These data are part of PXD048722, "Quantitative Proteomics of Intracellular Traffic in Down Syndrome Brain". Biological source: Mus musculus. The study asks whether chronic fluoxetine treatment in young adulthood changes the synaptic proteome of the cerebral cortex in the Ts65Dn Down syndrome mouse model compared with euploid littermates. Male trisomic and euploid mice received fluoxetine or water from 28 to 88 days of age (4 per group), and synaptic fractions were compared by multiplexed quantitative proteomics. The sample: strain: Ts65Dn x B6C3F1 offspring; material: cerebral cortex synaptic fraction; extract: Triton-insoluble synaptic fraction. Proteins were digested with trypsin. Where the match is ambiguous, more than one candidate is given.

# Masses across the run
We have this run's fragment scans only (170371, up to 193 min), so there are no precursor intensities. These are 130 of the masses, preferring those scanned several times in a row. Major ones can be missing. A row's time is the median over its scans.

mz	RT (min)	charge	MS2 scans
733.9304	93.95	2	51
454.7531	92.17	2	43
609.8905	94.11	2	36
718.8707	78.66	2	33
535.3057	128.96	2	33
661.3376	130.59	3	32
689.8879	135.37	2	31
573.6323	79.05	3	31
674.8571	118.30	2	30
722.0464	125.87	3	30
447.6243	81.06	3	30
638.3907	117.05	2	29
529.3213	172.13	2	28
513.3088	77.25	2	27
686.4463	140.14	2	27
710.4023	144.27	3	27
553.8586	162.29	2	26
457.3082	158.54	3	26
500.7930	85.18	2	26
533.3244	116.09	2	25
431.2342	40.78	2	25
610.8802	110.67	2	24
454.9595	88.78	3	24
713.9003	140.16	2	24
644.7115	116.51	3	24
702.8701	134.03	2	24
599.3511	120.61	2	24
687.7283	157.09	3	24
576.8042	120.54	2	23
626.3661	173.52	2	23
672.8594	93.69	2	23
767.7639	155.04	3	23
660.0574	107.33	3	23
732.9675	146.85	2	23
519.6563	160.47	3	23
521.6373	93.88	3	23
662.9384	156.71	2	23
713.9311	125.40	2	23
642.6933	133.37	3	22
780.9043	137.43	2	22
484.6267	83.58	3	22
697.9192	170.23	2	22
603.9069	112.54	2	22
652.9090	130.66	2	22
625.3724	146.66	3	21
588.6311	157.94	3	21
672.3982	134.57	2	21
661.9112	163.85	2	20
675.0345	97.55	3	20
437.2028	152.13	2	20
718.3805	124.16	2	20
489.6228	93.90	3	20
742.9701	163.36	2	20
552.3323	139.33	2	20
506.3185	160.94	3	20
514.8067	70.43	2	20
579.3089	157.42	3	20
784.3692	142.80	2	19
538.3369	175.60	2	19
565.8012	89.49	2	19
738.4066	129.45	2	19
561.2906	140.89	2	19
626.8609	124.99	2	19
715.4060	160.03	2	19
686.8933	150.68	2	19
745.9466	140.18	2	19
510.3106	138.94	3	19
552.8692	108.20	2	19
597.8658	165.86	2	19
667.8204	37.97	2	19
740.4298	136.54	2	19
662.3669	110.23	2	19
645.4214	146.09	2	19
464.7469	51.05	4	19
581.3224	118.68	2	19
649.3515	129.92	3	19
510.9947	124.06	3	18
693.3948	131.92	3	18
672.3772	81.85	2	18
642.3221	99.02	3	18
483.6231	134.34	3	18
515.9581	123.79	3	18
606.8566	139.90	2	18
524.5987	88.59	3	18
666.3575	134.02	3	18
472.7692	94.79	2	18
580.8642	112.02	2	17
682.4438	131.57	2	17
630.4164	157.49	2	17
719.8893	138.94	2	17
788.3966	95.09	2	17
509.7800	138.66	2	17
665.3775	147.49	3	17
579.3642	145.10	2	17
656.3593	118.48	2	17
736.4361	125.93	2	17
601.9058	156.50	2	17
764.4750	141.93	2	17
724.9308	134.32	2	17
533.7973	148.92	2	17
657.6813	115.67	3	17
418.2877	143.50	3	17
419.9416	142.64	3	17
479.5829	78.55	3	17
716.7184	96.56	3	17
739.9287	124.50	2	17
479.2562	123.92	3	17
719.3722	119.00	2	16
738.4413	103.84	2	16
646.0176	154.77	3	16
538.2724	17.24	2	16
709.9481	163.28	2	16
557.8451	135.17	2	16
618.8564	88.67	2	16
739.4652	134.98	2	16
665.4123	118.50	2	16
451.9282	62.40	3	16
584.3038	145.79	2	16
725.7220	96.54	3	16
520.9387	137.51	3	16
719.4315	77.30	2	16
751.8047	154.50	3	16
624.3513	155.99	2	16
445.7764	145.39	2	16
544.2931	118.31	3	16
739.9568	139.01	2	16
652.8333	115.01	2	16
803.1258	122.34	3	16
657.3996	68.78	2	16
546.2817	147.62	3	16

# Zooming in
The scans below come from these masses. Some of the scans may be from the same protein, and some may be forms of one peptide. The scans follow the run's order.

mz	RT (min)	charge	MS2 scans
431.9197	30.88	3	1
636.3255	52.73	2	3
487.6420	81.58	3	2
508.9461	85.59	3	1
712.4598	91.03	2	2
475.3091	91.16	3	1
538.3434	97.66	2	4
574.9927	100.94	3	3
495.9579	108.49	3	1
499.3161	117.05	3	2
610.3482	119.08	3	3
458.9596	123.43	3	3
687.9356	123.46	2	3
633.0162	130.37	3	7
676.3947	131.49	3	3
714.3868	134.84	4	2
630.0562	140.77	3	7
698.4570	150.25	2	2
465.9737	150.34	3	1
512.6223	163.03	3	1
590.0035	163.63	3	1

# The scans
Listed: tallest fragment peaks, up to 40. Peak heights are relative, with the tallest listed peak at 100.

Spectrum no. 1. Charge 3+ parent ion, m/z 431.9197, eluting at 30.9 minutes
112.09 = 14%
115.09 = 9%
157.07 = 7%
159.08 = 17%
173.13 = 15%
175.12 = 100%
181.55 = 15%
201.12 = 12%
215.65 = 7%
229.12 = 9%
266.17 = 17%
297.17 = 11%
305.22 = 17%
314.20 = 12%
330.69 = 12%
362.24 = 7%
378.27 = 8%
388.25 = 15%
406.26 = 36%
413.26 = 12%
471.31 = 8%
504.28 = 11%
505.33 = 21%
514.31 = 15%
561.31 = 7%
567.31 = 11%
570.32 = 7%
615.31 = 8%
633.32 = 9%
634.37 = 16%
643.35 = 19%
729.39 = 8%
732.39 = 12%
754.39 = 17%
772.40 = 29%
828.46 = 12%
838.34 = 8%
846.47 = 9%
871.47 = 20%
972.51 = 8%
Candidates, best first:
1) [TMTpro]-TVEETVRR: high
Source protein: Threonine--tRNA ligase 1, cytoplasmic (Tars1, Q9D0R2)
Peak identities:
112.09 = 14% (immonium R-NH3)
115.09 = 9% (none)
157.07 = 7% (none)
159.08 = 17% (none)
173.13 = 15% (internal-TV-CO)
175.12 = 100% (y1)
181.55 = 15% (none)
201.12 = 12% (internal-TV)
215.65 = 7% (y3(2+))
229.12 = 9% (internal-VE)
266.17 = 17% (y4(2+))
297.17 = 11% (none)
305.22 = 17% (tag ion)
314.20 = 12% (y2-NH3)
330.69 = 12% (y5(2+))
362.24 = 7% (none)
378.27 = 8% (a1)
388.25 = 15% (none)
406.26 = 36% (b1)
413.26 = 12% (y3-NH3)
471.31 = 8% (none)
504.28 = 11% (none)
505.33 = 21% (b2)
514.31 = 15% (y4-NH3)
561.31 = 7% (none)
567.31 = 11% (none)
570.32 = 7% (none)
615.31 = 8% (none)
633.32 = 9% (none)
634.37 = 16% (b3)
643.35 = 19% (y5-NH3)
729.39 = 8% (none)
732.39 = 12% (none)
754.39 = 17% (none)
772.40 = 29% (y6-NH3)
828.46 = 12% (none)
838.34 = 8% (none)
846.47 = 9% (none)
871.47 = 20% (y7-NH3)
972.51 = 8% (none)

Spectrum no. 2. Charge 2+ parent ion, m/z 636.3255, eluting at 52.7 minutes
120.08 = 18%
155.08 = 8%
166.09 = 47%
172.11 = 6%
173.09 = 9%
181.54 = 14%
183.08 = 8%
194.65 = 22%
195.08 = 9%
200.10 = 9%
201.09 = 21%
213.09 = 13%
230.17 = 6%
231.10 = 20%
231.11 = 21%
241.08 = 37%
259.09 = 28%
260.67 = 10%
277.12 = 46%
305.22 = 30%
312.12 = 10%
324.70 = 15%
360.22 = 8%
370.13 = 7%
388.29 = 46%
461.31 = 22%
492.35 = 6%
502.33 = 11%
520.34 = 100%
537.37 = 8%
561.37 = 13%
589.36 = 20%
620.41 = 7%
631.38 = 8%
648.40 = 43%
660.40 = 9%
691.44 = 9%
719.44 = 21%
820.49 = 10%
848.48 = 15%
Candidates, best first:
1) SK[TMTpro]QAEEEF: very high
Source protein: Threonine--tRNA ligase 1, cytoplasmic (Tars1, Q9D0R2)
Peak identities:
120.08 = 18% (immonium F)
155.08 = 8% (none)
166.09 = 47% (y1)
172.11 = 6% (internal-QA-CO)
173.09 = 9% (internal-AE-CO)
181.54 = 14% (none)
183.08 = 8% (internal-AE-H2O)
194.65 = 22% (none)
195.08 = 9% (none)
200.10 = 9% (internal-QA)
201.09 = 21% (internal-AE)
213.09 = 13% (none)
230.17 = 6% (none)
231.10 = 20% (internal-EE-CO)
231.11 = 21% (none)
241.08 = 37% (internal-EE-H2O)
259.09 = 28% (internal-EE)
260.67 = 10% (none)
277.12 = 46% (y2-H2O)
305.22 = 30% (tag ion)
312.12 = 10% (none)
324.70 = 15% (none)
360.22 = 8% (b4(2+))
370.13 = 7% (none)
388.29 = 46% (none)
461.31 = 22% (none)
492.35 = 6% (a2)
502.33 = 11% (b2-H2O)
520.34 = 100% (b2)
537.37 = 8% (none)
561.37 = 13% (internal-K[TMTpro]Q)
589.36 = 20% (none)
620.41 = 7% (a3)
631.38 = 8% (b3-NH3)
648.40 = 43% (b3)
660.40 = 9% (none)
691.44 = 9% (a4)
719.44 = 21% (b4)
820.49 = 10% (a5)
848.48 = 15% (b5)

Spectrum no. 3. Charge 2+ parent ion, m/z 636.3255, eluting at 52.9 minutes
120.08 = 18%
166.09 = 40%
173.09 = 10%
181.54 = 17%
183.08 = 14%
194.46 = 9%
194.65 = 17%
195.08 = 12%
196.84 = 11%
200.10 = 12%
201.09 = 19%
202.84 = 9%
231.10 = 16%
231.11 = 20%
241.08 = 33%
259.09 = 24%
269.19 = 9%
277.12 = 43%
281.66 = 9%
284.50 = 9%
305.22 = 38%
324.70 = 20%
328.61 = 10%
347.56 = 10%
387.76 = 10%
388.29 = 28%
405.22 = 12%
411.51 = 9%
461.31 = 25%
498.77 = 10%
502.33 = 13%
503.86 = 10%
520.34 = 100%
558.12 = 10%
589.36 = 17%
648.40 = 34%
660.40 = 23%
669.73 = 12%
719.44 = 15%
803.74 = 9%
Same precursor as scan 2 and at about the same time. Recurring here: that scan's b2, b3, b4 and y1.
Candidates, best first:
1) SK[TMTpro]QAEEEF: high
Source protein: Threonine--tRNA ligase 1, cytoplasmic (Tars1, Q9D0R2)
Peak identities:
120.08 = 18% (immonium F)
166.09 = 40% (y1)
173.09 = 10% (none)
181.54 = 17% (none)
183.08 = 14% (none)
194.46 = 9% (none)
194.65 = 17% (none)
195.08 = 12% (none)
196.84 = 11% (none)
200.10 = 12% (none)
201.09 = 19% (none)
202.84 = 9% (none)
231.10 = 16% (none)
231.11 = 20% (none)
241.08 = 33% (none)
259.09 = 24% (none)
269.19 = 9% (none)
277.12 = 43% (y2-H2O)
281.66 = 9% (none)
284.50 = 9% (none)
305.22 = 38% (tag ion)
324.70 = 20% (none)
328.61 = 10% (none)
347.56 = 10% (none)
387.76 = 10% (none)
388.29 = 28% (none)
405.22 = 12% (none)
411.51 = 9% (none)
461.31 = 25% (none)
498.77 = 10% (none)
502.33 = 13% (b2-H2O)
503.86 = 10% (none)
520.34 = 100% (b2)
558.12 = 10% (none)
589.36 = 17% (none)
648.40 = 34% (b3)
660.40 = 23% (none)
669.73 = 12% (none)
719.44 = 15% (b4)
803.74 = 9% (none)

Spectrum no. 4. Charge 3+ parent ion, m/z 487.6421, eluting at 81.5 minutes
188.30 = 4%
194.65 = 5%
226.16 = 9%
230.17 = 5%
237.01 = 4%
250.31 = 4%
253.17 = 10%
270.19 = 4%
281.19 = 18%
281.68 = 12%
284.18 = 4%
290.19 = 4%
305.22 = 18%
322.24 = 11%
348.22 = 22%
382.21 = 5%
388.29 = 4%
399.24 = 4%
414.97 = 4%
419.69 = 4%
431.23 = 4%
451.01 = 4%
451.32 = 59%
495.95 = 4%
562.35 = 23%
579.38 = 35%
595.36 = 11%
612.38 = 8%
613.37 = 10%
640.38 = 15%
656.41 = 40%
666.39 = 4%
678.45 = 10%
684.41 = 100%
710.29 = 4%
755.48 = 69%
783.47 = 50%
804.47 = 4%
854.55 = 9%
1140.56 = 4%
Candidates, best first:
1) IRELTAVVQK[TMTpro]: very high
Source protein: Small ribosomal subunit protein uS3 (Rps3, P62908)
Peak identities:
188.30 = 4% (none)
194.65 = 5% (none)
226.16 = 9% (y1(2+))
230.17 = 5% (none)
237.01 = 4% (none)
250.31 = 4% (none)
253.17 = 10% (b2-NH3)
270.19 = 4% (b2)
281.19 = 18% (none)
281.68 = 12% (y2-NH3(2+))
284.18 = 4% (none)
290.19 = 4% (y2(2+))
305.22 = 18% (tag ion)
322.24 = 11% (none)
348.22 = 22% (none)
382.21 = 5% (b3-NH3)
388.29 = 4% (none)
399.24 = 4% (b3)
414.97 = 4% (none)
419.69 = 4% (none)
431.23 = 4% (none)
451.01 = 4% (none)
451.32 = 59% (y1)
495.95 = 4% (none)
562.35 = 23% (y2-NH3)
579.38 = 35% (y2)
595.36 = 11% (b5-H2O)
612.38 = 8% (none)
613.37 = 10% (b5)
640.38 = 15% (none)
656.41 = 40% (a6)
666.39 = 4% (b6-H2O)
678.45 = 10% (y3)
684.41 = 100% (b6)
710.29 = 4% (none)
755.48 = 69% (a7)
783.47 = 50% (b7)
804.47 = 4% (none)
854.55 = 9% (none)
1140.56 = 4% (none)

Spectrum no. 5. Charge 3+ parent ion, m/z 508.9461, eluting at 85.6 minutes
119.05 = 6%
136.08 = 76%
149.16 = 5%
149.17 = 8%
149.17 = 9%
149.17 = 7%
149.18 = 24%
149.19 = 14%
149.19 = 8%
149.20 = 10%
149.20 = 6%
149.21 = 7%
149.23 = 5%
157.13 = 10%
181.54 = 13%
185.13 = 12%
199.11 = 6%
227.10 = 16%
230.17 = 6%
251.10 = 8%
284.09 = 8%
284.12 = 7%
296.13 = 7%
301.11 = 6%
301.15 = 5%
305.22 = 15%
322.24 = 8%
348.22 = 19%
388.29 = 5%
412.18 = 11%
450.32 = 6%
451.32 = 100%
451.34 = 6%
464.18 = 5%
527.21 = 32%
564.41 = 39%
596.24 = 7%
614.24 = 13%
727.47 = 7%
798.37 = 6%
Candidates, best first:
1) IASPEGQDYLK[TMTpro]: moderate
Source protein: RNA-splicing ligase RtcB homolog (Rtcb, Q99LF4), if the peptide is right
Peak identities:
119.05 = 6% (none)
136.08 = 76% (immonium Y)
149.16 = 5% (none)
149.17 = 8% (none)
149.17 = 9% (none)
149.17 = 7% (none)
149.18 = 24% (none)
149.19 = 14% (none)
149.19 = 8% (none)
149.20 = 10% (none)
149.20 = 6% (none)
149.21 = 7% (none)
149.23 = 5% (none)
157.13 = 10% (a2)
181.54 = 13% (none)
185.13 = 12% (b2)
199.11 = 6% (internal-PE-CO)
227.10 = 16% (internal-PE)
230.17 = 6% (none)
251.10 = 8% (none)
284.09 = 8% (none)
284.12 = 7% (internal-PEG)
296.13 = 7% (none)
301.11 = 6% (internal-GQD)
301.15 = 5% (none)
305.22 = 15% (tag ion)
322.24 = 8% (none)
348.22 = 19% (none)
388.29 = 5% (none)
412.18 = 11% (internal-PEGQ)
450.32 = 6% (none)
451.32 = 100% (y1)
451.34 = 6% (none)
464.18 = 5% (internal-GQDY)
527.21 = 32% (internal-PEGQD)
564.41 = 39% (y2)
596.24 = 7% (none)
614.24 = 13% (none)
727.47 = 7% (y3)
798.37 = 6% (b8)

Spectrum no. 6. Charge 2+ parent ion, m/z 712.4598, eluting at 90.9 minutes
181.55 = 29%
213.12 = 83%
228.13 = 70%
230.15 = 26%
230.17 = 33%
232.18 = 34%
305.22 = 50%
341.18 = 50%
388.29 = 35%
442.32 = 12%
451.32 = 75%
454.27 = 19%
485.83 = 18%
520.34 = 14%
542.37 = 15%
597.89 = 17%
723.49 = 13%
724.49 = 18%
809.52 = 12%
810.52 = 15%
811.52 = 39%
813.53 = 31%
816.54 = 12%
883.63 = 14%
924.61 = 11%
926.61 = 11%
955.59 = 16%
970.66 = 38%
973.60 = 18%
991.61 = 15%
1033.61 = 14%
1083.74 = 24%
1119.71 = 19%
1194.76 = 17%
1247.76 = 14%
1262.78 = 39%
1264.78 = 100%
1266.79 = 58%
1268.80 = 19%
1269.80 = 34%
Candidates, best first:
1) [Acetyl]-AVQISK[TMTpro]K[TMTpro]: very high
Source protein: Small ribosomal subunit protein uS3 (Rps3, P62908)
Peak identities:
181.55 = 29% (none)
213.12 = 83% (b2)
228.13 = 70% (none)
230.15 = 26% (none)
230.17 = 33% (none)
232.18 = 34% (none)
305.22 = 50% (tag ion)
341.18 = 50% (b3)
388.29 = 35% (none)
442.32 = 12% (none)
451.32 = 75% (y1)
454.27 = 19% (b4)
485.83 = 18% (none)
520.34 = 14% (none)
542.37 = 15% (y4(2+))
597.89 = 17% (y5-NH3(2+))
723.49 = 13% (none)
724.49 = 18% (none)
809.52 = 12% (none)
810.52 = 15% (none)
811.52 = 39% (none)
813.53 = 31% (none)
816.54 = 12% (none)
883.63 = 14% (y2)
924.61 = 11% (none)
926.61 = 11% (none)
955.59 = 16% (b6-H2O)
970.66 = 38% (y3)
973.60 = 18% (b6)
991.61 = 15% (none)
1033.61 = 14% (none)
1083.74 = 24% (y4)
1119.71 = 19% (none)
1194.76 = 17% (none)
1247.76 = 14% (none)
1262.78 = 39% (none)
1264.78 = 100% (none)
1266.79 = 58% (none)
1268.80 = 19% (none)
1269.80 = 34% (none)

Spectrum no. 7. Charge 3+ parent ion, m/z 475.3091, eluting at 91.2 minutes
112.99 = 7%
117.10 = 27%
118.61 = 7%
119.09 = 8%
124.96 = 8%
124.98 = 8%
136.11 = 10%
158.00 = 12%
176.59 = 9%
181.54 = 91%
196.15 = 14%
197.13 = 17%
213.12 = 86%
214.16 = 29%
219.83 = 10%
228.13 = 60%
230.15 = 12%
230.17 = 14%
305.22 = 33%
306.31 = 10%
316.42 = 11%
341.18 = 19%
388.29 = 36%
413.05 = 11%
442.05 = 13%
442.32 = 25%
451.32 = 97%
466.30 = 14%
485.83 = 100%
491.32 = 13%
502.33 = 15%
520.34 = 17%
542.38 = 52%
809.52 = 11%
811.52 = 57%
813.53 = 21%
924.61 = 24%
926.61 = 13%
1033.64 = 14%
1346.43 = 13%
Same neutral mass as scan 6, in a different charge state and at about the same time. The peaks in common include scan 6's b2, b3, y1 and y4(2+).
Candidates, best first:
1) [Acetyl]-AVQISK[TMTpro]K[TMTpro]: very high
Source protein: Small ribosomal subunit protein uS3 (Rps3, P62908)
Peak identities:
112.99 = 7% (none)
117.10 = 27% (none)
118.61 = 7% (none)
119.09 = 8% (none)
124.96 = 8% (none)
124.98 = 8% (none)
136.11 = 10% (none)
158.00 = 12% (none)
176.59 = 9% (none)
181.54 = 91% (none)
196.15 = 14% (none)
197.13 = 17% (none)
213.12 = 86% (b2)
214.16 = 29% (none)
219.83 = 10% (none)
228.13 = 60% (none)
230.15 = 12% (none)
230.17 = 14% (none)
305.22 = 33% (tag ion)
306.31 = 10% (none)
316.42 = 11% (none)
341.18 = 19% (b3)
388.29 = 36% (none)
413.05 = 11% (none)
442.05 = 13% (none)
442.32 = 25% (y2(2+))
451.32 = 97% (y1)
466.30 = 14% (none)
485.83 = 100% (y3(2+))
491.32 = 13% (none)
502.33 = 15% (none)
520.34 = 17% (none)
542.38 = 52% (y4(2+))
809.52 = 11% (none)
811.52 = 57% (none)
813.53 = 21% (none)
924.61 = 24% (none)
926.61 = 13% (none)
1033.64 = 14% (none)
1346.43 = 13% (none)

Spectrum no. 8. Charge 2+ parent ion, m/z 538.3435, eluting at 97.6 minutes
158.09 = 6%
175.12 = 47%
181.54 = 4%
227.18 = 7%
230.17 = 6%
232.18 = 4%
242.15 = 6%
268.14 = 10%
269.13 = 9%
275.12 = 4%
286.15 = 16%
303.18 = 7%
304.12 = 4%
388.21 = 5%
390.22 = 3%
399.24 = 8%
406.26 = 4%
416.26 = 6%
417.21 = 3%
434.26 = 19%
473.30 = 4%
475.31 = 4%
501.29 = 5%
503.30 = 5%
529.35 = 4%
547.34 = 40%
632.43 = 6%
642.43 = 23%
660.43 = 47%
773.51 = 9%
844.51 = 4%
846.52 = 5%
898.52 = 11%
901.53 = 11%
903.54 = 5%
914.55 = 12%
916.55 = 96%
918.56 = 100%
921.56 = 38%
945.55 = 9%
Candidates, best first:
1) [TMTpro]-ELLIAGR: very high
Source protein: Solute carrier family 5 member 4A (Slc5a4a, Q9ET37)
Peak identities:
158.09 = 6% (y1-NH3)
175.12 = 47% (y1)
181.54 = 4% (none)
227.18 = 7% (none)
230.17 = 6% (none)
232.18 = 4% (none)
242.15 = 6% (internal-IAG)
268.14 = 10% (none)
269.13 = 9% (none)
275.12 = 4% (none)
286.15 = 16% (y3-NH3)
303.18 = 7% (y3)
304.12 = 4% (none)
388.21 = 5% (none)
390.22 = 3% (none)
399.24 = 8% (y4-NH3)
406.26 = 4% (a1)
416.26 = 6% (y4)
417.21 = 3% (none)
434.26 = 19% (b1)
473.30 = 4% (none)
475.31 = 4% (none)
501.29 = 5% (none)
503.30 = 5% (none)
529.35 = 4% (y5)
547.34 = 40% (b2)
632.43 = 6% (a3)
642.43 = 23% (y6)
660.43 = 47% (b3)
773.51 = 9% (b4)
844.51 = 4% (none)
846.52 = 5% (none)
898.52 = 11% (none)
901.53 = 11% (none)
903.54 = 5% (none)
914.55 = 12% (none)
916.55 = 96% (none)
918.56 = 100% (none)
921.56 = 38% (none)
945.55 = 9% (none)

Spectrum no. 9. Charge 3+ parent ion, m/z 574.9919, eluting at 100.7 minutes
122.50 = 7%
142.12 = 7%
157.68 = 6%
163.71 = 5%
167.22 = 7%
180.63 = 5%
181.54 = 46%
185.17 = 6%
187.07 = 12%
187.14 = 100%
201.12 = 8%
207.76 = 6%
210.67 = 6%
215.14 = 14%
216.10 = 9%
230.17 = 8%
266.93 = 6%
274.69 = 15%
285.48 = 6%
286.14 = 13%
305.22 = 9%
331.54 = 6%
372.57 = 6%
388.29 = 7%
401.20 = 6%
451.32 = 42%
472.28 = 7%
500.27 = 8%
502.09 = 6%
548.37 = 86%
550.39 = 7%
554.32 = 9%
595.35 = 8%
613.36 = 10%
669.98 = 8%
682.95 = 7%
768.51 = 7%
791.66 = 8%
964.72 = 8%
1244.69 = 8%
Candidates, best first:
1) TIEGVIVTSQM[Oxidation]PK[TMTpro]: very high
Source protein: AP-3 complex subunit mu-2 (Ap3m2, Q8R2R9)
Peak identities:
122.50 = 7% (none)
142.12 = 7% (none)
157.68 = 6% (none)
163.71 = 5% (none)
167.22 = 7% (none)
180.63 = 5% (none)
181.54 = 46% (none)
185.17 = 6% (none)
187.07 = 12% (internal-EG)
187.14 = 100% (a2)
201.12 = 8% (internal-VT)
207.76 = 6% (none)
210.67 = 6% (none)
215.14 = 14% (b2)
216.10 = 9% (internal-SQ)
230.17 = 8% (none)
266.93 = 6% (none)
274.69 = 15% (y2(2+))
285.48 = 6% (none)
286.14 = 13% (internal-EGV)
305.22 = 9% (tag ion)
331.54 = 6% (none)
372.57 = 6% (none)
388.29 = 7% (none)
401.20 = 6% (b4)
451.32 = 42% (y1)
472.28 = 7% (a5)
500.27 = 8% (b5)
502.09 = 6% (none)
548.37 = 86% (y2)
550.39 = 7% (none)
554.32 = 9% (none)
595.35 = 8% (b6-H2O)
613.36 = 10% (b6)
669.98 = 8% (none)
682.95 = 7% (none)
768.51 = 7% (none)
791.66 = 8% (none)
964.72 = 8% (none)
1244.69 = 8% (none)

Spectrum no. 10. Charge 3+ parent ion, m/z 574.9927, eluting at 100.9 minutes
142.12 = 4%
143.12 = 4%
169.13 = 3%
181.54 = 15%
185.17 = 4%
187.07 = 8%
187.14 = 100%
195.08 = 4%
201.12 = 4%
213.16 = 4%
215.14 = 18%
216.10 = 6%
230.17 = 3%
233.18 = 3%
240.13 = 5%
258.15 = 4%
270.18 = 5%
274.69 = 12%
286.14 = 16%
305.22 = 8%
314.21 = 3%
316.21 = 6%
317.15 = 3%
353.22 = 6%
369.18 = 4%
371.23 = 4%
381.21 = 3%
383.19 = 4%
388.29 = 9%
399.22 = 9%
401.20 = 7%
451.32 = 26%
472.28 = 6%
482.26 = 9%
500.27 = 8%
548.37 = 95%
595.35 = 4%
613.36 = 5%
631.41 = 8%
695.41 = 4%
Same precursor as scan 9 and at about the same time. Shared peaks include that scan's b2, b4, b5, b6, y1, y2 and y2(2+).
Candidates, best first:
1) TIEGVIVTSQM[Oxidation]PK[TMTpro]: very high
Source protein: AP-3 complex subunit mu-2 (Ap3m2, Q8R2R9)
Peak identities:
142.12 = 4% (none)
143.12 = 4% (none)
169.13 = 3% (none)
181.54 = 15% (none)
185.17 = 4% (internal-VI-CO)
187.07 = 8% (internal-EG)
187.14 = 100% (a2)
195.08 = 4% (none)
201.12 = 4% (internal-VT)
213.16 = 4% (internal-VI)
215.14 = 18% (b2)
216.10 = 6% (internal-SQ)
230.17 = 3% (none)
233.18 = 3% (none)
240.13 = 5% (none)
258.15 = 4% (none)
270.18 = 5% (internal-GVI)
274.69 = 12% (y2(2+))
286.14 = 16% (internal-EGV)
305.22 = 8% (tag ion)
314.21 = 3% (internal-IVT)
316.21 = 6% (none)
317.15 = 3% (internal-TSQ)
353.22 = 6% (none)
369.18 = 4% (none)
371.23 = 4% (none)
381.21 = 3% (none)
383.19 = 4% (b4-H2O)
388.29 = 9% (none)
399.22 = 9% (internal-IEGV)
401.20 = 7% (b4)
451.32 = 26% (y1)
472.28 = 6% (a5)
482.26 = 9% (b5-H2O)
500.27 = 8% (b5)
548.37 = 95% (y2)
595.35 = 4% (b6-H2O)
613.36 = 5% (b6)
631.41 = 8% (y3-CH4SO)
695.41 = 4% (y3)

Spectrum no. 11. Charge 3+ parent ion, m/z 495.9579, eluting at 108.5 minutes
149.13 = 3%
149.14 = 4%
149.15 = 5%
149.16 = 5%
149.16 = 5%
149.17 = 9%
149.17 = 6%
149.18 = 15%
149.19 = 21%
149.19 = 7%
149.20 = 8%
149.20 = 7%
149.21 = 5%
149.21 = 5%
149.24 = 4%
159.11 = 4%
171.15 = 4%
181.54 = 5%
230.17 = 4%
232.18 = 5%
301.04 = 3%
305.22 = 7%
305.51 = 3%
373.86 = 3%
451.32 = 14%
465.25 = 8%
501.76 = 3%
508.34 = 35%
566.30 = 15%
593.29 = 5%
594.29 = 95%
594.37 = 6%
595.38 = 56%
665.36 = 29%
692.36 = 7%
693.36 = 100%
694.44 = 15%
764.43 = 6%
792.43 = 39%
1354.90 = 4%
Candidates, best first:
1) [TMTpro]-GCEVVVSGK[TMTpro]: very high
Source protein: Small ribosomal subunit protein uS3 (Rps3, P62908)
Peak identities:
149.13 = 3% (none)
149.14 = 4% (none)
149.15 = 5% (none)
149.16 = 5% (none)
149.16 = 5% (none)
149.17 = 9% (none)
149.17 = 6% (none)
149.18 = 15% (none)
149.19 = 21% (none)
149.19 = 7% (none)
149.20 = 8% (none)
149.20 = 7% (none)
149.21 = 5% (none)
149.21 = 5% (none)
149.24 = 4% (none)
159.11 = 4% (none)
171.15 = 4% (none)
181.54 = 5% (none)
230.17 = 4% (none)
232.18 = 5% (none)
301.04 = 3% (none)
305.22 = 7% (tag ion)
305.51 = 3% (none)
373.86 = 3% (none)
451.32 = 14% (y1)
465.25 = 8% (b2)
501.76 = 3% (none)
508.34 = 35% (y2)
566.30 = 15% (a3)
593.29 = 5% (none)
594.29 = 95% (b3)
594.37 = 6% (none)
595.38 = 56% (y3)
665.36 = 29% (a4)
692.36 = 7% (none)
693.36 = 100% (b4)
694.44 = 15% (y4)
764.43 = 6% (a5)
792.43 = 39% (b5)
1354.90 = 4% (none)

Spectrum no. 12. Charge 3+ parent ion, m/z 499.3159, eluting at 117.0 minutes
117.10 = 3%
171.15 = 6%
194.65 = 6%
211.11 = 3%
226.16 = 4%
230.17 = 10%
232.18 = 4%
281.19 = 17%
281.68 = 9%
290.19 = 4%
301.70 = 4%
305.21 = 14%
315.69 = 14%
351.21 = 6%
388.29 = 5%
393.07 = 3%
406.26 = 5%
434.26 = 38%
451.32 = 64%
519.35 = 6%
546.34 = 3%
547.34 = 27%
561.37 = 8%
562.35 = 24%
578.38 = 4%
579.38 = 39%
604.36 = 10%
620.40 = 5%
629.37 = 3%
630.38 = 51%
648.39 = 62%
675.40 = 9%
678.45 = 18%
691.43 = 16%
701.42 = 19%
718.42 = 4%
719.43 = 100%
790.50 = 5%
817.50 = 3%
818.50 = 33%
Compared with scan 4, this peptide measures about 35.02 Da heavier. Recurring here: that scan's y1, y1(2+), y2, y2(2+) and y3. Moved by the same mass: scan 4's b3 to 434.26 (b1 here), b5 to 648.39 (b3 here), b6 to 719.43 (b4 here), b7 to 818.50 (b5 here).
Candidates, best first:
1) [TMTpro]-ELTAVVQK[TMTpro]: very high
Source protein: Small ribosomal subunit protein uS3 (Rps3, P62908)
Peak identities:
117.10 = 3% (none)
171.15 = 6% (none)
194.65 = 6% (none)
211.11 = 3% (none)
226.16 = 4% (y1(2+))
230.17 = 10% (none)
232.18 = 4% (none)
281.19 = 17% (none)
281.68 = 9% (y2-NH3(2+))
290.19 = 4% (y2(2+))
301.70 = 4% (none)
305.21 = 14% (tag ion)
315.69 = 14% (none)
351.21 = 6% (none)
388.29 = 5% (none)
393.07 = 3% (none)
406.26 = 5% (a1)
434.26 = 38% (b1)
451.32 = 64% (y1)
519.35 = 6% (a2)
546.34 = 3% (none)
547.34 = 27% (b2)
561.37 = 8% (y2-H2O)
562.35 = 24% (y2-NH3)
578.38 = 4% (none)
579.38 = 39% (y2)
604.36 = 10% (none)
620.40 = 5% (a3)
629.37 = 3% (none)
630.38 = 51% (b3-H2O)
648.39 = 62% (b3)
675.40 = 9% (none)
678.45 = 18% (y3)
691.43 = 16% (a4)
701.42 = 19% (b4-H2O)
718.42 = 4% (none)
719.43 = 100% (b4)
790.50 = 5% (a5)
817.50 = 3% (none)
818.50 = 33% (b5)

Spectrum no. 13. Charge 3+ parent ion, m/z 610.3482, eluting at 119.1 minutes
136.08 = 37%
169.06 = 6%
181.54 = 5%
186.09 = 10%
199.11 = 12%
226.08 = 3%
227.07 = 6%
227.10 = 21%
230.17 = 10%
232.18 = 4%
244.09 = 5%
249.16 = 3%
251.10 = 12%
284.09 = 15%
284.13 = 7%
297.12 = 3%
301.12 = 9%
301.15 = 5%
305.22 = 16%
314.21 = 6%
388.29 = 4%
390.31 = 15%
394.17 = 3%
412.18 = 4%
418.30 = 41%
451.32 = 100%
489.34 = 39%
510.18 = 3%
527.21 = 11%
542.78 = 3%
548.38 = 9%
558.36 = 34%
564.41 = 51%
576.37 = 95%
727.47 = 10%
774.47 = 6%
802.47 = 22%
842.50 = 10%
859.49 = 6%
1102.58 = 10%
Candidates, best first:
1) [TMTpro]-IASPEGQDYLK[TMTpro]: very high
Source protein: RNA-splicing ligase RtcB homolog (Rtcb, Q99LF4)
Peak identities:
136.08 = 37% (immonium Y)
169.06 = 6% (none)
181.54 = 5% (none)
186.09 = 10% (internal-GQ)
199.11 = 12% (internal-PE-CO)
226.08 = 3% (none)
227.07 = 6% (none)
227.10 = 21% (internal-PE)
230.17 = 10% (none)
232.18 = 4% (none)
244.09 = 5% (internal-QD)
249.16 = 3% (none)
251.10 = 12% (none)
284.09 = 15% (none)
284.13 = 7% (internal-PEG)
297.12 = 3% (none)
301.12 = 9% (internal-GQD)
301.15 = 5% (none)
305.22 = 16% (tag ion)
314.21 = 6% (none)
388.29 = 4% (none)
390.31 = 15% (a1)
394.17 = 3% (none)
412.18 = 4% (internal-PEGQ)
418.30 = 41% (b1)
451.32 = 100% (y1)
489.34 = 39% (b2)
510.18 = 3% (none)
527.21 = 11% (internal-PEGQD)
542.78 = 3% (none)
548.38 = 9% (a3)
558.36 = 34% (b3-H2O)
564.41 = 51% (y2)
576.37 = 95% (b3)
727.47 = 10% (y3)
774.47 = 6% (a5)
802.47 = 22% (b5)
842.50 = 10% (y4)
859.49 = 6% (b6)
1102.58 = 10% (b8)

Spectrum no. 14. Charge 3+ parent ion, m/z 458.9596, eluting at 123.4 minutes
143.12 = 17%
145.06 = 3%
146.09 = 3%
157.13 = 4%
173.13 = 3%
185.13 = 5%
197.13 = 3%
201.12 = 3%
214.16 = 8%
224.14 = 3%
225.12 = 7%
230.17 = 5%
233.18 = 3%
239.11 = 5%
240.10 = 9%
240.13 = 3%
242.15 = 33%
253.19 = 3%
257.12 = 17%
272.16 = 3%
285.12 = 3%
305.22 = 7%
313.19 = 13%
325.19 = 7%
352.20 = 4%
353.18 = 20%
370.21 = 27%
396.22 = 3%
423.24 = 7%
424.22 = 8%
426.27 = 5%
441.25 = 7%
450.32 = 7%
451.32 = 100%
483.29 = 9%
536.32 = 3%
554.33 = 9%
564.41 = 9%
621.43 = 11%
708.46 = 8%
Candidates, best first:
1) IQQLAISGLK[TMTpro]: very high
Source protein: AP-3 complex subunit mu-2 (Ap3m2, Q8R2R9) (or a close relative)
Peak identities:
143.12 = 17% (none)
145.06 = 3% (internal-SG)
146.09 = 3% (none)
157.13 = 4% (internal-LA-CO)
173.13 = 3% (internal-IS-CO)
185.13 = 5% (internal-LA)
197.13 = 3% (none)
201.12 = 3% (internal-IS)
214.16 = 8% (a2)
224.14 = 3% (b2-H2O)
225.12 = 7% (b2-NH3)
230.17 = 5% (none)
233.18 = 3% (none)
239.11 = 5% (none)
240.10 = 9% (none)
240.13 = 3% (none)
242.15 = 33% (b2)
253.19 = 3% (none)
257.12 = 17% (internal-QQ)
272.16 = 3% (internal-AIS)
285.12 = 3% (none)
305.22 = 7% (tag ion)
313.19 = 13% (internal-QLA)
325.19 = 7% (none)
352.20 = 4% (b3-H2O)
353.18 = 20% (b3-NH3)
370.21 = 27% (b3)
396.22 = 3% (none)
423.24 = 7% (none)
424.22 = 8% (none)
426.27 = 5% (internal-QLAI)
441.25 = 7% (internal-QQLA)
450.32 = 7% (none)
451.32 = 100% (y1)
483.29 = 9% (b4)
536.32 = 3% (b5-H2O)
554.33 = 9% (b5)
564.41 = 9% (y2)
621.43 = 11% (y3)
708.46 = 8% (y4)

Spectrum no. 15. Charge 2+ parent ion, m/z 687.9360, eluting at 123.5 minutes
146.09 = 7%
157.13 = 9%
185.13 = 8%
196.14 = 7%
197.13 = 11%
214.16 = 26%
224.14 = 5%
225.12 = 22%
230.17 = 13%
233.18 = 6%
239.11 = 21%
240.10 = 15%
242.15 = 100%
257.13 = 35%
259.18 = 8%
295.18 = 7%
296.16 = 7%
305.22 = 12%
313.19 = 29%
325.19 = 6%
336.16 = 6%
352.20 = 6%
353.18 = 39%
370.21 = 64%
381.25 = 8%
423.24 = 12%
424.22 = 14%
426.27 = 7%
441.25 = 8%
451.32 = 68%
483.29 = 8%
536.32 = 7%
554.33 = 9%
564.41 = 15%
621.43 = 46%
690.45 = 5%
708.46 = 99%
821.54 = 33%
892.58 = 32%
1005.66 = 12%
Same neutral mass as scan 14, at another charge and at about the same time. The peaks in common include that scan's b2, b3, b4, b5, y1, y2, y3 and y4.
Candidates, best first:
1) IQQLAISGLK[TMTpro]: very high
Source protein: AP-3 complex subunit mu-2 (Ap3m2, Q8R2R9) (or a close relative)
Peak identities:
146.09 = 7% (none)
157.13 = 9% (internal-LA-CO)
185.13 = 8% (internal-LA)
196.14 = 7% (none)
197.13 = 11% (none)
214.16 = 26% (a2)
224.14 = 5% (b2-H2O)
225.12 = 22% (b2-NH3)
230.17 = 13% (none)
233.18 = 6% (none)
239.11 = 21% (none)
240.10 = 15% (none)
242.15 = 100% (b2)
257.13 = 35% (internal-QQ)
259.18 = 8% (none)
295.18 = 7% (none)
296.16 = 7% (none)
305.22 = 12% (tag ion)
313.19 = 29% (internal-QLA)
325.19 = 6% (none)
336.16 = 6% (none)
352.20 = 6% (b3-H2O)
353.18 = 39% (b3-NH3)
370.21 = 64% (b3)
381.25 = 8% (none)
423.24 = 12% (none)
424.22 = 14% (none)
426.27 = 7% (internal-QLAI)
441.25 = 8% (internal-QQLA)
451.32 = 68% (y1)
483.29 = 8% (b4)
536.32 = 7% (b5-H2O)
554.33 = 9% (b5)
564.41 = 15% (y2)
621.43 = 46% (y3)
690.45 = 5% (y4-H2O)
708.46 = 99% (y4)
821.54 = 33% (y5)
892.58 = 32% (y6)
1005.66 = 12% (y7)

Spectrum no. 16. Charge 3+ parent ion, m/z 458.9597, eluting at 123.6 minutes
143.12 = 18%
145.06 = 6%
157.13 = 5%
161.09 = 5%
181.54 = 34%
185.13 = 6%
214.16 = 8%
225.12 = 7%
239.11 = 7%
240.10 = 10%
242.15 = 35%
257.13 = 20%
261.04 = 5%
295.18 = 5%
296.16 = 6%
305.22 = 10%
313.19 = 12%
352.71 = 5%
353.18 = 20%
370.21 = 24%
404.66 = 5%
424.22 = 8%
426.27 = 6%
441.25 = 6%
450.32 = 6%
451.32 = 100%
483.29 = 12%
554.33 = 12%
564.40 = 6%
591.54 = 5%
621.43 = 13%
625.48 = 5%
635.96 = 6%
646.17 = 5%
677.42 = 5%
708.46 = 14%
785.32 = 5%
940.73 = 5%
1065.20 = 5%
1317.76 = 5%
Same neutral mass as scan 15, at another charge and at about the same time. Shared peaks include scan 15's b2, b3, b4, b5, y1, y2, y3 and y4.
Candidates, best first:
1) IQQLAISGLK[TMTpro]: very high
Source protein: AP-3 complex subunit mu-2 (Ap3m2, Q8R2R9) (or a close relative)
Peak identities:
143.12 = 18% (none)
145.06 = 6% (internal-SG)
157.13 = 5% (internal-LA-CO)
161.09 = 5% (none)
181.54 = 34% (none)
185.13 = 6% (internal-LA)
214.16 = 8% (a2)
225.12 = 7% (b2-NH3)
239.11 = 7% (none)
240.10 = 10% (none)
242.15 = 35% (b2)
257.13 = 20% (internal-QQ)
261.04 = 5% (none)
295.18 = 5% (none)
296.16 = 6% (none)
305.22 = 10% (tag ion)
313.19 = 12% (internal-QLA)
352.71 = 5% (none)
353.18 = 20% (b3-NH3)
370.21 = 24% (b3)
404.66 = 5% (none)
424.22 = 8% (none)
426.27 = 6% (internal-QLAI)
441.25 = 6% (internal-QQLA)
450.32 = 6% (none)
451.32 = 100% (y1)
483.29 = 12% (b4)
554.33 = 12% (b5)
564.40 = 6% (y2)
591.54 = 5% (none)
621.43 = 13% (y3)
625.48 = 5% (none)
635.96 = 6% (none)
646.17 = 5% (none)
677.42 = 5% (none)
708.46 = 14% (y4)
785.32 = 5% (none)
940.73 = 5% (none)
1065.20 = 5% (none)
1317.76 = 5% (none)

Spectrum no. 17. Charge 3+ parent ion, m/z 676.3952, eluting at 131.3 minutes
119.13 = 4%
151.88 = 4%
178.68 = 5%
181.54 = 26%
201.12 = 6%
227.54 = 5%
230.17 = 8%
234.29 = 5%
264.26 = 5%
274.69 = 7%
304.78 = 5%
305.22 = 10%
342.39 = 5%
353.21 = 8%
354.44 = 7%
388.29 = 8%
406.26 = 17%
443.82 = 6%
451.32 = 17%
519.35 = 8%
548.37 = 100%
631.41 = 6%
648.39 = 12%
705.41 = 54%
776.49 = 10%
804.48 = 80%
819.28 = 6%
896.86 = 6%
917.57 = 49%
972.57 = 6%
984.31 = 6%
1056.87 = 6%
Compared with scan 10, this peptide measures about 304.21 Da heavier. Recurring here: scan 10's y1, y2 and y2(2+). Shifted by that mass: that scan's b2 to 519.35, b4 to 705.41, b5 to 804.48, b6 to 917.57.
Candidates, best first:
1) [TMTpro]-TIEGVIVTSQM[Oxidation]PK[TMTpro]: very high
Source protein: AP-3 complex subunit mu-2 (Ap3m2, Q8R2R9)
Peak identities:
119.13 = 4% (none)
151.88 = 4% (none)
178.68 = 5% (none)
181.54 = 26% (none)
201.12 = 6% (internal-VT)
227.54 = 5% (none)
230.17 = 8% (none)
234.29 = 5% (none)
264.26 = 5% (none)
274.69 = 7% (y2(2+))
304.78 = 5% (none)
305.22 = 10% (tag ion)
342.39 = 5% (none)
353.21 = 8% (none)
354.44 = 7% (none)
388.29 = 8% (none)
406.26 = 17% (b1)
443.82 = 6% (none)
451.32 = 17% (y1)
519.35 = 8% (b2)
548.37 = 100% (y2)
631.41 = 6% (y3-CH4SO)
648.39 = 12% (b3)
705.41 = 54% (b4)
776.49 = 10% (a5)
804.48 = 80% (b5)
819.28 = 6% (none)
896.86 = 6% (none)
917.57 = 49% (b6)
972.57 = 6% (none)
984.31 = 6% (none)
1056.87 = 6% (none)

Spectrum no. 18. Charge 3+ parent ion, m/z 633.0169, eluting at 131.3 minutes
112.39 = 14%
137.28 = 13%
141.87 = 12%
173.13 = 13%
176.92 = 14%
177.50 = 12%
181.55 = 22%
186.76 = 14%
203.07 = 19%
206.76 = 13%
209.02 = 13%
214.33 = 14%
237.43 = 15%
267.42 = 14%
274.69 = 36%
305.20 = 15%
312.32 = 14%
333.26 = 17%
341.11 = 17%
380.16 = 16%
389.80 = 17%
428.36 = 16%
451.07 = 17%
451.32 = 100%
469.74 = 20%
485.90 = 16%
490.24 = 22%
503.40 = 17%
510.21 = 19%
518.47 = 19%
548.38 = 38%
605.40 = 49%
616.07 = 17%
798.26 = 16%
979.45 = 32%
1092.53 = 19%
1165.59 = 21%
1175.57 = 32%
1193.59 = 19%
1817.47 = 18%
Candidates, best first:
1) DSSSLGRFEITVGPK[TMTpro]: very high
Source protein: AP-3 complex subunit mu-2 (Ap3m2, Q8R2R9)
Peak identities:
112.39 = 14% (none)
137.28 = 13% (none)
141.87 = 12% (none)
173.13 = 13% (none)
176.92 = 14% (none)
177.50 = 12% (none)
181.55 = 22% (none)
186.76 = 14% (none)
203.07 = 19% (b2)
206.76 = 13% (none)
209.02 = 13% (none)
214.33 = 14% (none)
237.43 = 15% (none)
267.42 = 14% (none)
274.69 = 36% (y2(2+))
305.20 = 15% (none)
312.32 = 14% (none)
333.26 = 17% (none)
341.11 = 17% (none)
380.16 = 16% (none)
389.80 = 17% (none)
428.36 = 16% (none)
451.07 = 17% (none)
451.32 = 100% (y1)
469.74 = 20% (none)
485.90 = 16% (none)
490.24 = 22% (internal-GRFE)
503.40 = 17% (none)
510.21 = 19% (none)
518.47 = 19% (none)
548.38 = 38% (y2)
605.40 = 49% (y3)
616.07 = 17% (none)
798.26 = 16% (none)
979.45 = 32% (b9)
1092.53 = 19% (b10)
1165.59 = 21% (a11)
1175.57 = 32% (b11-H2O)
1193.59 = 19% (b11)
1817.47 = 18% (none)

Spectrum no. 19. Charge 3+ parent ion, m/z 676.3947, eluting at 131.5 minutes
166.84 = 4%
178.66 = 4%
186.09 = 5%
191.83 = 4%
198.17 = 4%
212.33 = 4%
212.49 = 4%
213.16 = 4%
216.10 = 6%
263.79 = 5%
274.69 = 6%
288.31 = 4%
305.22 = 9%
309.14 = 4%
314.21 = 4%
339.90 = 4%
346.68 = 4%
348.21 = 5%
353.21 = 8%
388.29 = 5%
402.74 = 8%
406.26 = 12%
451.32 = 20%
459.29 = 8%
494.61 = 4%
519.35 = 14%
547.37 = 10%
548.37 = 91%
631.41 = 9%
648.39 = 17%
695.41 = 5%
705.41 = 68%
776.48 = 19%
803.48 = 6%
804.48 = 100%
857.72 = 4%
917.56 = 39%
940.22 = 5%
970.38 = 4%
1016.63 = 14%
The same precursor as scan 17 and at about the same time. Recurring here: that scan's b2, b3, b4, b5, b6, y1, y2 and y2(2+).
Candidates, best first:
1) [TMTpro]-TIEGVIVTSQM[Oxidation]PK[TMTpro]: very high
Source protein: AP-3 complex subunit mu-2 (Ap3m2, Q8R2R9)
Peak identities:
166.84 = 4% (none)
178.66 = 4% (none)
186.09 = 5% (none)
191.83 = 4% (none)
198.17 = 4% (none)
212.33 = 4% (none)
212.49 = 4% (none)
213.16 = 4% (internal-VI)
216.10 = 6% (internal-SQ)
263.79 = 5% (none)
274.69 = 6% (y2(2+))
288.31 = 4% (none)
305.22 = 9% (tag ion)
309.14 = 4% (none)
314.21 = 4% (internal-IVT)
339.90 = 4% (none)
346.68 = 4% (none)
348.21 = 5% (y3(2+))
353.21 = 8% (none)
388.29 = 5% (none)
402.74 = 8% (none)
406.26 = 12% (b1)
451.32 = 20% (y1)
459.29 = 8% (none)
494.61 = 4% (none)
519.35 = 14% (b2)
547.37 = 10% (none)
548.37 = 91% (y2)
631.41 = 9% (y3-CH4SO)
648.39 = 17% (b3)
695.41 = 5% (y3)
705.41 = 68% (b4)
776.48 = 19% (a5)
803.48 = 6% (none)
804.48 = 100% (b5)
857.72 = 4% (none)
917.56 = 39% (b6)
940.22 = 5% (none)
970.38 = 4% (none)
1016.63 = 14% (b7)

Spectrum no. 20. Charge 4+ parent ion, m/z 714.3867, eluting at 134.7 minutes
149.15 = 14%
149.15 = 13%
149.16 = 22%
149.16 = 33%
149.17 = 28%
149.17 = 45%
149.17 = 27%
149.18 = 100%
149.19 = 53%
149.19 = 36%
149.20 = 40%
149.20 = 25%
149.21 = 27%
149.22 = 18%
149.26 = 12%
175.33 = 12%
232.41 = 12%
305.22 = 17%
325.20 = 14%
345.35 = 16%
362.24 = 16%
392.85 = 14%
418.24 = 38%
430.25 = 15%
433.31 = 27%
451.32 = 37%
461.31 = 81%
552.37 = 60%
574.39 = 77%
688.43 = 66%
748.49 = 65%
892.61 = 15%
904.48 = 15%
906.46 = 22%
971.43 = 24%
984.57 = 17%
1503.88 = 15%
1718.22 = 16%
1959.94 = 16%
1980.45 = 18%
Candidates, best first:
1) [TMTpro]-GVLNM[Oxidation]SLTPSQGTHTFDPVTK[TMTpro]: high
Source protein: AP-3 complex subunit mu-2 (Ap3m2, Q8R2R9)
Peak identities:
149.15 = 14% (none)
149.15 = 13% (none)
149.16 = 22% (none)
149.16 = 33% (none)
149.17 = 28% (none)
149.17 = 45% (none)
149.17 = 27% (none)
149.18 = 100% (none)
149.19 = 53% (none)
149.19 = 36% (none)
149.20 = 40% (none)
149.20 = 25% (none)
149.21 = 27% (none)
149.22 = 18% (none)
149.26 = 12% (none)
175.33 = 12% (none)
232.41 = 12% (none)
305.22 = 17% (tag ion)
325.20 = 14% (none)
345.35 = 16% (none)
362.24 = 16% (b1)
392.85 = 14% (none)
418.24 = 38% (none)
430.25 = 15% (none)
433.31 = 27% (a2)
451.32 = 37% (y1)
461.31 = 81% (b2)
552.37 = 60% (y2)
574.39 = 77% (b3)
688.43 = 66% (b4)
748.49 = 65% (y4)
892.61 = 15% (none)
904.48 = 15% (none)
906.46 = 22% (none)
971.43 = 24% (none)
984.57 = 17% (none)
1503.88 = 15% (none)
1718.22 = 16% (none)
1959.94 = 16% (none)
1980.45 = 18% (none)

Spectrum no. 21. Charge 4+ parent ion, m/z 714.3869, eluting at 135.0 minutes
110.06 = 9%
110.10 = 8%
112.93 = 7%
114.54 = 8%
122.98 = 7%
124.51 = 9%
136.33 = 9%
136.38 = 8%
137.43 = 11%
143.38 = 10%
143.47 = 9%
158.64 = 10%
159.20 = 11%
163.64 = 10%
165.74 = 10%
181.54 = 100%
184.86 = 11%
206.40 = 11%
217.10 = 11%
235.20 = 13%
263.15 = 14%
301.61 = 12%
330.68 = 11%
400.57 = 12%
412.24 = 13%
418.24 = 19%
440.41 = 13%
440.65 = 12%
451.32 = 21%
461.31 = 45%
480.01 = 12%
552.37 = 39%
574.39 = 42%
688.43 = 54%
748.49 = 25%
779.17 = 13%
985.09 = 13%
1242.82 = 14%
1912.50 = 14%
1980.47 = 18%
Same precursor as scan 20 and at about the same time. Shared peaks include that scan's b2, b3, b4, y1, y2 and y4.
Candidates, best first:
1) [TMTpro]-GVLNM[Oxidation]SLTPSQGTHTFDPVTK[TMTpro]: high
Source protein: AP-3 complex subunit mu-2 (Ap3m2, Q8R2R9)
Peak identities:
110.06 = 9% (none)
110.10 = 8% (none)
112.93 = 7% (none)
114.54 = 8% (none)
122.98 = 7% (none)
124.51 = 9% (none)
136.33 = 9% (none)
136.38 = 8% (none)
137.43 = 11% (none)
143.38 = 10% (none)
143.47 = 9% (none)
158.64 = 10% (none)
159.20 = 11% (none)
163.64 = 10% (none)
165.74 = 10% (none)
181.54 = 100% (none)
184.86 = 11% (none)
206.40 = 11% (none)
217.10 = 11% (none)
235.20 = 13% (none)
263.15 = 14% (none)
301.61 = 12% (none)
330.68 = 11% (none)
400.57 = 12% (none)
412.24 = 13% (none)
418.24 = 19% (none)
440.41 = 13% (none)
440.65 = 12% (none)
451.32 = 21% (y1)
461.31 = 45% (b2)
480.01 = 12% (none)
552.37 = 39% (y2)
574.39 = 42% (b3)
688.43 = 54% (b4)
748.49 = 25% (y4)
779.17 = 13% (none)
985.09 = 13% (none)
1242.82 = 14% (none)
1912.50 = 14% (none)
1980.47 = 18% (none)

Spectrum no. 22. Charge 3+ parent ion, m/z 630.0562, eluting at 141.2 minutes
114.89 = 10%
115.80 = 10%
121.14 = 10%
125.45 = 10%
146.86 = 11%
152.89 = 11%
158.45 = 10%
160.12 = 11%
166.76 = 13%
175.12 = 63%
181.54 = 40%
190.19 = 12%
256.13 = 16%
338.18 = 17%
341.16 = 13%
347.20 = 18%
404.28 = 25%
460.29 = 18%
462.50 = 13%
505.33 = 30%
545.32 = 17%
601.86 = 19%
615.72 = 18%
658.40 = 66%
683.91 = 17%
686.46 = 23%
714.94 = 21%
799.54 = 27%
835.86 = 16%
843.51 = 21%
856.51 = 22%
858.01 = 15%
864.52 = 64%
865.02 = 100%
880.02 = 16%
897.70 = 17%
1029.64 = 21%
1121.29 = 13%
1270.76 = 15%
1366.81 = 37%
Candidates, best first:
1) [TMTpro]-VTPTRTEIIILATR: very high
Source protein: Small ribosomal subunit protein uS3 (Rps3, P62908)
Peak identities:
114.89 = 10% (none)
115.80 = 10% (none)
121.14 = 10% (none)
125.45 = 10% (none)
146.86 = 11% (none)
152.89 = 11% (none)
158.45 = 10% (none)
160.12 = 11% (none)
166.76 = 13% (none)
175.12 = 63% (y1)
181.54 = 40% (none)
190.19 = 12% (none)
256.13 = 16% (none)
338.18 = 17% (none)
341.16 = 13% (none)
347.20 = 18% (y3)
404.28 = 25% (b1)
460.29 = 18% (y4)
462.50 = 13% (none)
505.33 = 30% (b2)
545.32 = 17% (b7(2+))
601.86 = 19% (b8(2+))
615.72 = 18% (none)
658.40 = 66% (b9(2+))
683.91 = 17% (y12-NH3(2+))
686.46 = 23% (y6)
714.94 = 21% (b10(2+))
799.54 = 27% (y7)
835.86 = 16% (none)
843.51 = 21% (none)
856.51 = 22% (none)
858.01 = 15% (none)
864.52 = 64% (none)
865.02 = 100% (none)
880.02 = 16% (none)
897.70 = 17% (none)
1029.64 = 21% (y9)
1121.29 = 13% (none)
1270.76 = 15% (none)
1366.81 = 37% (y12-NH3)

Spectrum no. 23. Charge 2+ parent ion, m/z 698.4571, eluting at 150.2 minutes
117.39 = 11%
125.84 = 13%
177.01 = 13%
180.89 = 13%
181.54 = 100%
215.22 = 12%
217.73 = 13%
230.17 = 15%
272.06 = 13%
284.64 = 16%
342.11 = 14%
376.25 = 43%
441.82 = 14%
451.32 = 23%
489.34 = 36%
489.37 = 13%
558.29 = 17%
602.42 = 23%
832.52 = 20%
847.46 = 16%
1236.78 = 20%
Candidates, best first:
1) [TMTpro]-AILTELK[TMTpro]: high
Source protein: Protein WWC2 (Wwc2, Q6NXJ0)
Peak identities:
117.39 = 11% (none)
125.84 = 13% (none)
177.01 = 13% (none)
180.89 = 13% (none)
181.54 = 100% (none)
215.22 = 12% (none)
217.73 = 13% (none)
230.17 = 15% (none)
272.06 = 13% (none)
284.64 = 16% (none)
342.11 = 14% (none)
376.25 = 43% (b1)
441.82 = 14% (none)
451.32 = 23% (y1)
489.34 = 36% (b2)
489.37 = 13% (none)
558.29 = 17% (none)
602.42 = 23% (b3)
832.52 = 20% (b5)
847.46 = 16% (none)
1236.78 = 20% (none)

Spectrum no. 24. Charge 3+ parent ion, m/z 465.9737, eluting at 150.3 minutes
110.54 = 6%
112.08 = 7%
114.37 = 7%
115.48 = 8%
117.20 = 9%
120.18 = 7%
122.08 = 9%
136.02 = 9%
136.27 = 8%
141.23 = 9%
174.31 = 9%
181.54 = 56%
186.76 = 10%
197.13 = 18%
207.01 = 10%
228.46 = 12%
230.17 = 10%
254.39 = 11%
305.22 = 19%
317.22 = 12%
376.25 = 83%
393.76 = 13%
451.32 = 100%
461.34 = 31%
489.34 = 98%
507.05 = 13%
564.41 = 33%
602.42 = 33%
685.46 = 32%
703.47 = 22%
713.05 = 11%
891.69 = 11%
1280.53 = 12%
The same neutral mass as scan 23, in a different charge state and at about the same time. Shared peaks include that scan's b1, b2, b3 and y1.
Candidates, best first:
1) [TMTpro]-AILTELK[TMTpro]: very high
Source protein: Protein WWC2 (Wwc2, Q6NXJ0)
Peak identities:
110.54 = 6% (none)
112.08 = 7% (none)
114.37 = 7% (none)
115.48 = 8% (none)
117.20 = 9% (none)
120.18 = 7% (none)
122.08 = 9% (none)
136.02 = 9% (none)
136.27 = 8% (none)
141.23 = 9% (none)
174.31 = 9% (none)
181.54 = 56% (none)
186.76 = 10% (none)
197.13 = 18% (none)
207.01 = 10% (none)
228.46 = 12% (none)
230.17 = 10% (none)
254.39 = 11% (none)
305.22 = 19% (tag ion)
317.22 = 12% (none)
376.25 = 83% (b1)
393.76 = 13% (none)
451.32 = 100% (y1)
461.34 = 31% (a2)
489.34 = 98% (b2)
507.05 = 13% (none)
564.41 = 33% (y2)
602.42 = 33% (b3)
685.46 = 32% (b4-H2O)
703.47 = 22% (b4)
713.05 = 11% (none)
891.69 = 11% (none)
1280.53 = 12% (none)

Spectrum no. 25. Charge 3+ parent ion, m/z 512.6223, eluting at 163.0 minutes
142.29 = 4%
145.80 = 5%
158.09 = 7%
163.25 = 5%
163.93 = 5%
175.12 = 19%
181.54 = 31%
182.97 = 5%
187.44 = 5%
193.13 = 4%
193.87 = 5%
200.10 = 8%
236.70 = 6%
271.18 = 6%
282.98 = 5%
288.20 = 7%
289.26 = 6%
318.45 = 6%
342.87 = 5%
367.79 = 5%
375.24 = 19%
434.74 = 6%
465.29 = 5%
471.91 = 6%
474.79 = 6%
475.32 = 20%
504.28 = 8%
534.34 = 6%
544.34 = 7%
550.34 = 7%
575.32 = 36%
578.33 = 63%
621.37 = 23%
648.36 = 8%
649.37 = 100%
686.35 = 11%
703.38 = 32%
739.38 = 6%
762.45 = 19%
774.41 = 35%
Candidates, best first:
1) [TMTpro]-GLCAIAQAESLR: very high
Source protein: Small ribosomal subunit protein uS3 (Rps3, P62908)
Peak identities:
142.29 = 4% (none)
145.80 = 5% (none)
158.09 = 7% (y1-NH3)
163.25 = 5% (none)
163.93 = 5% (none)
175.12 = 19% (y1)
181.54 = 31% (none)
182.97 = 5% (none)
187.44 = 5% (none)
193.13 = 4% (none)
193.87 = 5% (none)
200.10 = 8% (internal-AQ)
236.70 = 6% (none)
271.18 = 6% (y2-NH3)
282.98 = 5% (none)
288.20 = 7% (y2)
289.26 = 6% (none)
318.45 = 6% (none)
342.87 = 5% (none)
367.79 = 5% (none)
375.24 = 19% (y3)
434.74 = 6% (none)
465.29 = 5% (none)
471.91 = 6% (none)
474.79 = 6% (none)
475.32 = 20% (b2)
504.28 = 8% (y4)
534.34 = 6% (none)
544.34 = 7% (none)
550.34 = 7% (a3)
575.32 = 36% (y5)
578.33 = 63% (b3)
621.37 = 23% (a4)
648.36 = 8% (none)
649.37 = 100% (b4)
686.35 = 11% (y6-NH3)
703.38 = 32% (y6)
739.38 = 6% (none)
762.45 = 19% (b5)
774.41 = 35% (y7)

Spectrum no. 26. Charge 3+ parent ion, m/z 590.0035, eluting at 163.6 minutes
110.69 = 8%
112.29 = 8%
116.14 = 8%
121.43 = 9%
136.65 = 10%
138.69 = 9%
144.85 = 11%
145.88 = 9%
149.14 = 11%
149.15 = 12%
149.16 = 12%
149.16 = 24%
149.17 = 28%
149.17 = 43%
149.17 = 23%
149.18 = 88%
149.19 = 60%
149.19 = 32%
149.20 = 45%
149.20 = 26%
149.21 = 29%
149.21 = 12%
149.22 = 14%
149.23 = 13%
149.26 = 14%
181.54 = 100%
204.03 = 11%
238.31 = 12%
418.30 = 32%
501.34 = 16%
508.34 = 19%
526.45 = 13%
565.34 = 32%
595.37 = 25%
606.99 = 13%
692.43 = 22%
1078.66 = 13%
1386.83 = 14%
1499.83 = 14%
Candidates, best first:
1) [TMTpro]-IM[Oxidation]LPWDPSGK[TMTpro]: moderate
Source protein: Small ribosomal subunit protein uS3 (Rps3, P62908), if the peptide is right
Peak identities:
110.69 = 8% (none)
112.29 = 8% (none)
116.14 = 8% (none)
121.43 = 9% (none)
136.65 = 10% (none)
138.69 = 9% (none)
144.85 = 11% (none)
145.88 = 9% (none)
149.14 = 11% (none)
149.15 = 12% (none)
149.16 = 12% (none)
149.16 = 24% (none)
149.17 = 28% (none)
149.17 = 43% (none)
149.17 = 23% (none)
149.18 = 88% (none)
149.19 = 60% (none)
149.19 = 32% (none)
149.20 = 45% (none)
149.20 = 26% (none)
149.21 = 29% (none)
149.21 = 12% (none)
149.22 = 14% (none)
149.23 = 13% (none)
149.26 = 14% (none)
181.54 = 100% (none)
204.03 = 11% (none)
238.31 = 12% (none)
418.30 = 32% (b1)
501.34 = 16% (b2-CH4SO)
508.34 = 19% (y2)
526.45 = 13% (none)
565.34 = 32% (b2)
595.37 = 25% (y3)
606.99 = 13% (none)
692.43 = 22% (y4)
1078.66 = 13% (none)
1386.83 = 14% (none)
1499.83 = 14% (none)

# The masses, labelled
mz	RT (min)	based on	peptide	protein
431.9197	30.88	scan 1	[TMTpro]-TVEETVRR	Tars1
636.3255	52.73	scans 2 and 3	SK[TMTpro]QAEEEF	Tars1
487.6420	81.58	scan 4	IRELTAVVQK[TMTpro]	Rps3
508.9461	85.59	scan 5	IASPEGQDYLK[TMTpro] (uncertain)	Rtcb, if the peptide is right
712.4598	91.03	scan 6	[Acetyl]-AVQISK[TMTpro]K[TMTpro]	Rps3
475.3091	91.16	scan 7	[Acetyl]-AVQISK[TMTpro]K[TMTpro]	Rps3
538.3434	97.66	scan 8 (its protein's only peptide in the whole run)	[TMTpro]-ELLIAGR	Slc5a4a (rests on one peptide)
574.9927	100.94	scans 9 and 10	TIEGVIVTSQM[Oxidation]PK[TMTpro]	Ap3m2
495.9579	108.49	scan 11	[TMTpro]-GCEVVVSGK[TMTpro]	Rps3
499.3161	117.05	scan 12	[TMTpro]-ELTAVVQK[TMTpro]	Rps3
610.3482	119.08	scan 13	[TMTpro]-IASPEGQDYLK[TMTpro]	Rtcb
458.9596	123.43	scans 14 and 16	IQQLAISGLK[TMTpro]	Ap3m2 (or a close relative)
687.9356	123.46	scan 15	IQQLAISGLK[TMTpro]	Ap3m2 (or a close relative)
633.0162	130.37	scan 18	DSSSLGRFEITVGPK[TMTpro]	Ap3m2
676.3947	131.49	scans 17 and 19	[TMTpro]-TIEGVIVTSQM[Oxidation]PK[TMTpro]	Ap3m2
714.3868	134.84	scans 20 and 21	[TMTpro]-GVLNM[Oxidation]SLTPSQGTHTFDPVTK[TMTpro]	Ap3m2
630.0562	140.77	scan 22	[TMTpro]-VTPTRTEIIILATR	Rps3
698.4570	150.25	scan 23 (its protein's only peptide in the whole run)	[TMTpro]-AILTELK[TMTpro]	Wwc2 (rests on one peptide)
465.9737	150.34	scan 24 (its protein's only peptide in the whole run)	[TMTpro]-AILTELK[TMTpro]	Wwc2 (rests on one peptide)
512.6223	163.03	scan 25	[TMTpro]-GLCAIAQAESLR	Rps3
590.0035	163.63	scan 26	[TMTpro]-IM[Oxidation]LPWDPSGK[TMTpro] (uncertain)	Rps3, if the peptide is right

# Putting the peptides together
- Scans 1, 2 and 3: 2 peptides of Threonine--tRNA ligase 1, cytoplasmic (Tars1, Q9D0R2). These scans cover residues 699-706 and 715-722 of its 722 residues.
- Scans 4, 6, 7, 11, 12, 22 and 25: 6 peptides of Small ribosomal subunit protein uS3 (Rps3, P62908). These scans cover residues 2-8, 41-54, 66-75, 95-106 and 133-141 of its 243 residues. Scan 26 may belong here too.
- Scans 9, 10, 14, 15, 16, 17, 18, 19, 20 and 21: 4 peptides of AP-3 complex subunit mu-2 (Ap3m2, Q8R2R9). These scans cover residues 284-298, 304-337 and 379-388 of its 418 residues. 1 of the peptides could also come from a close relative.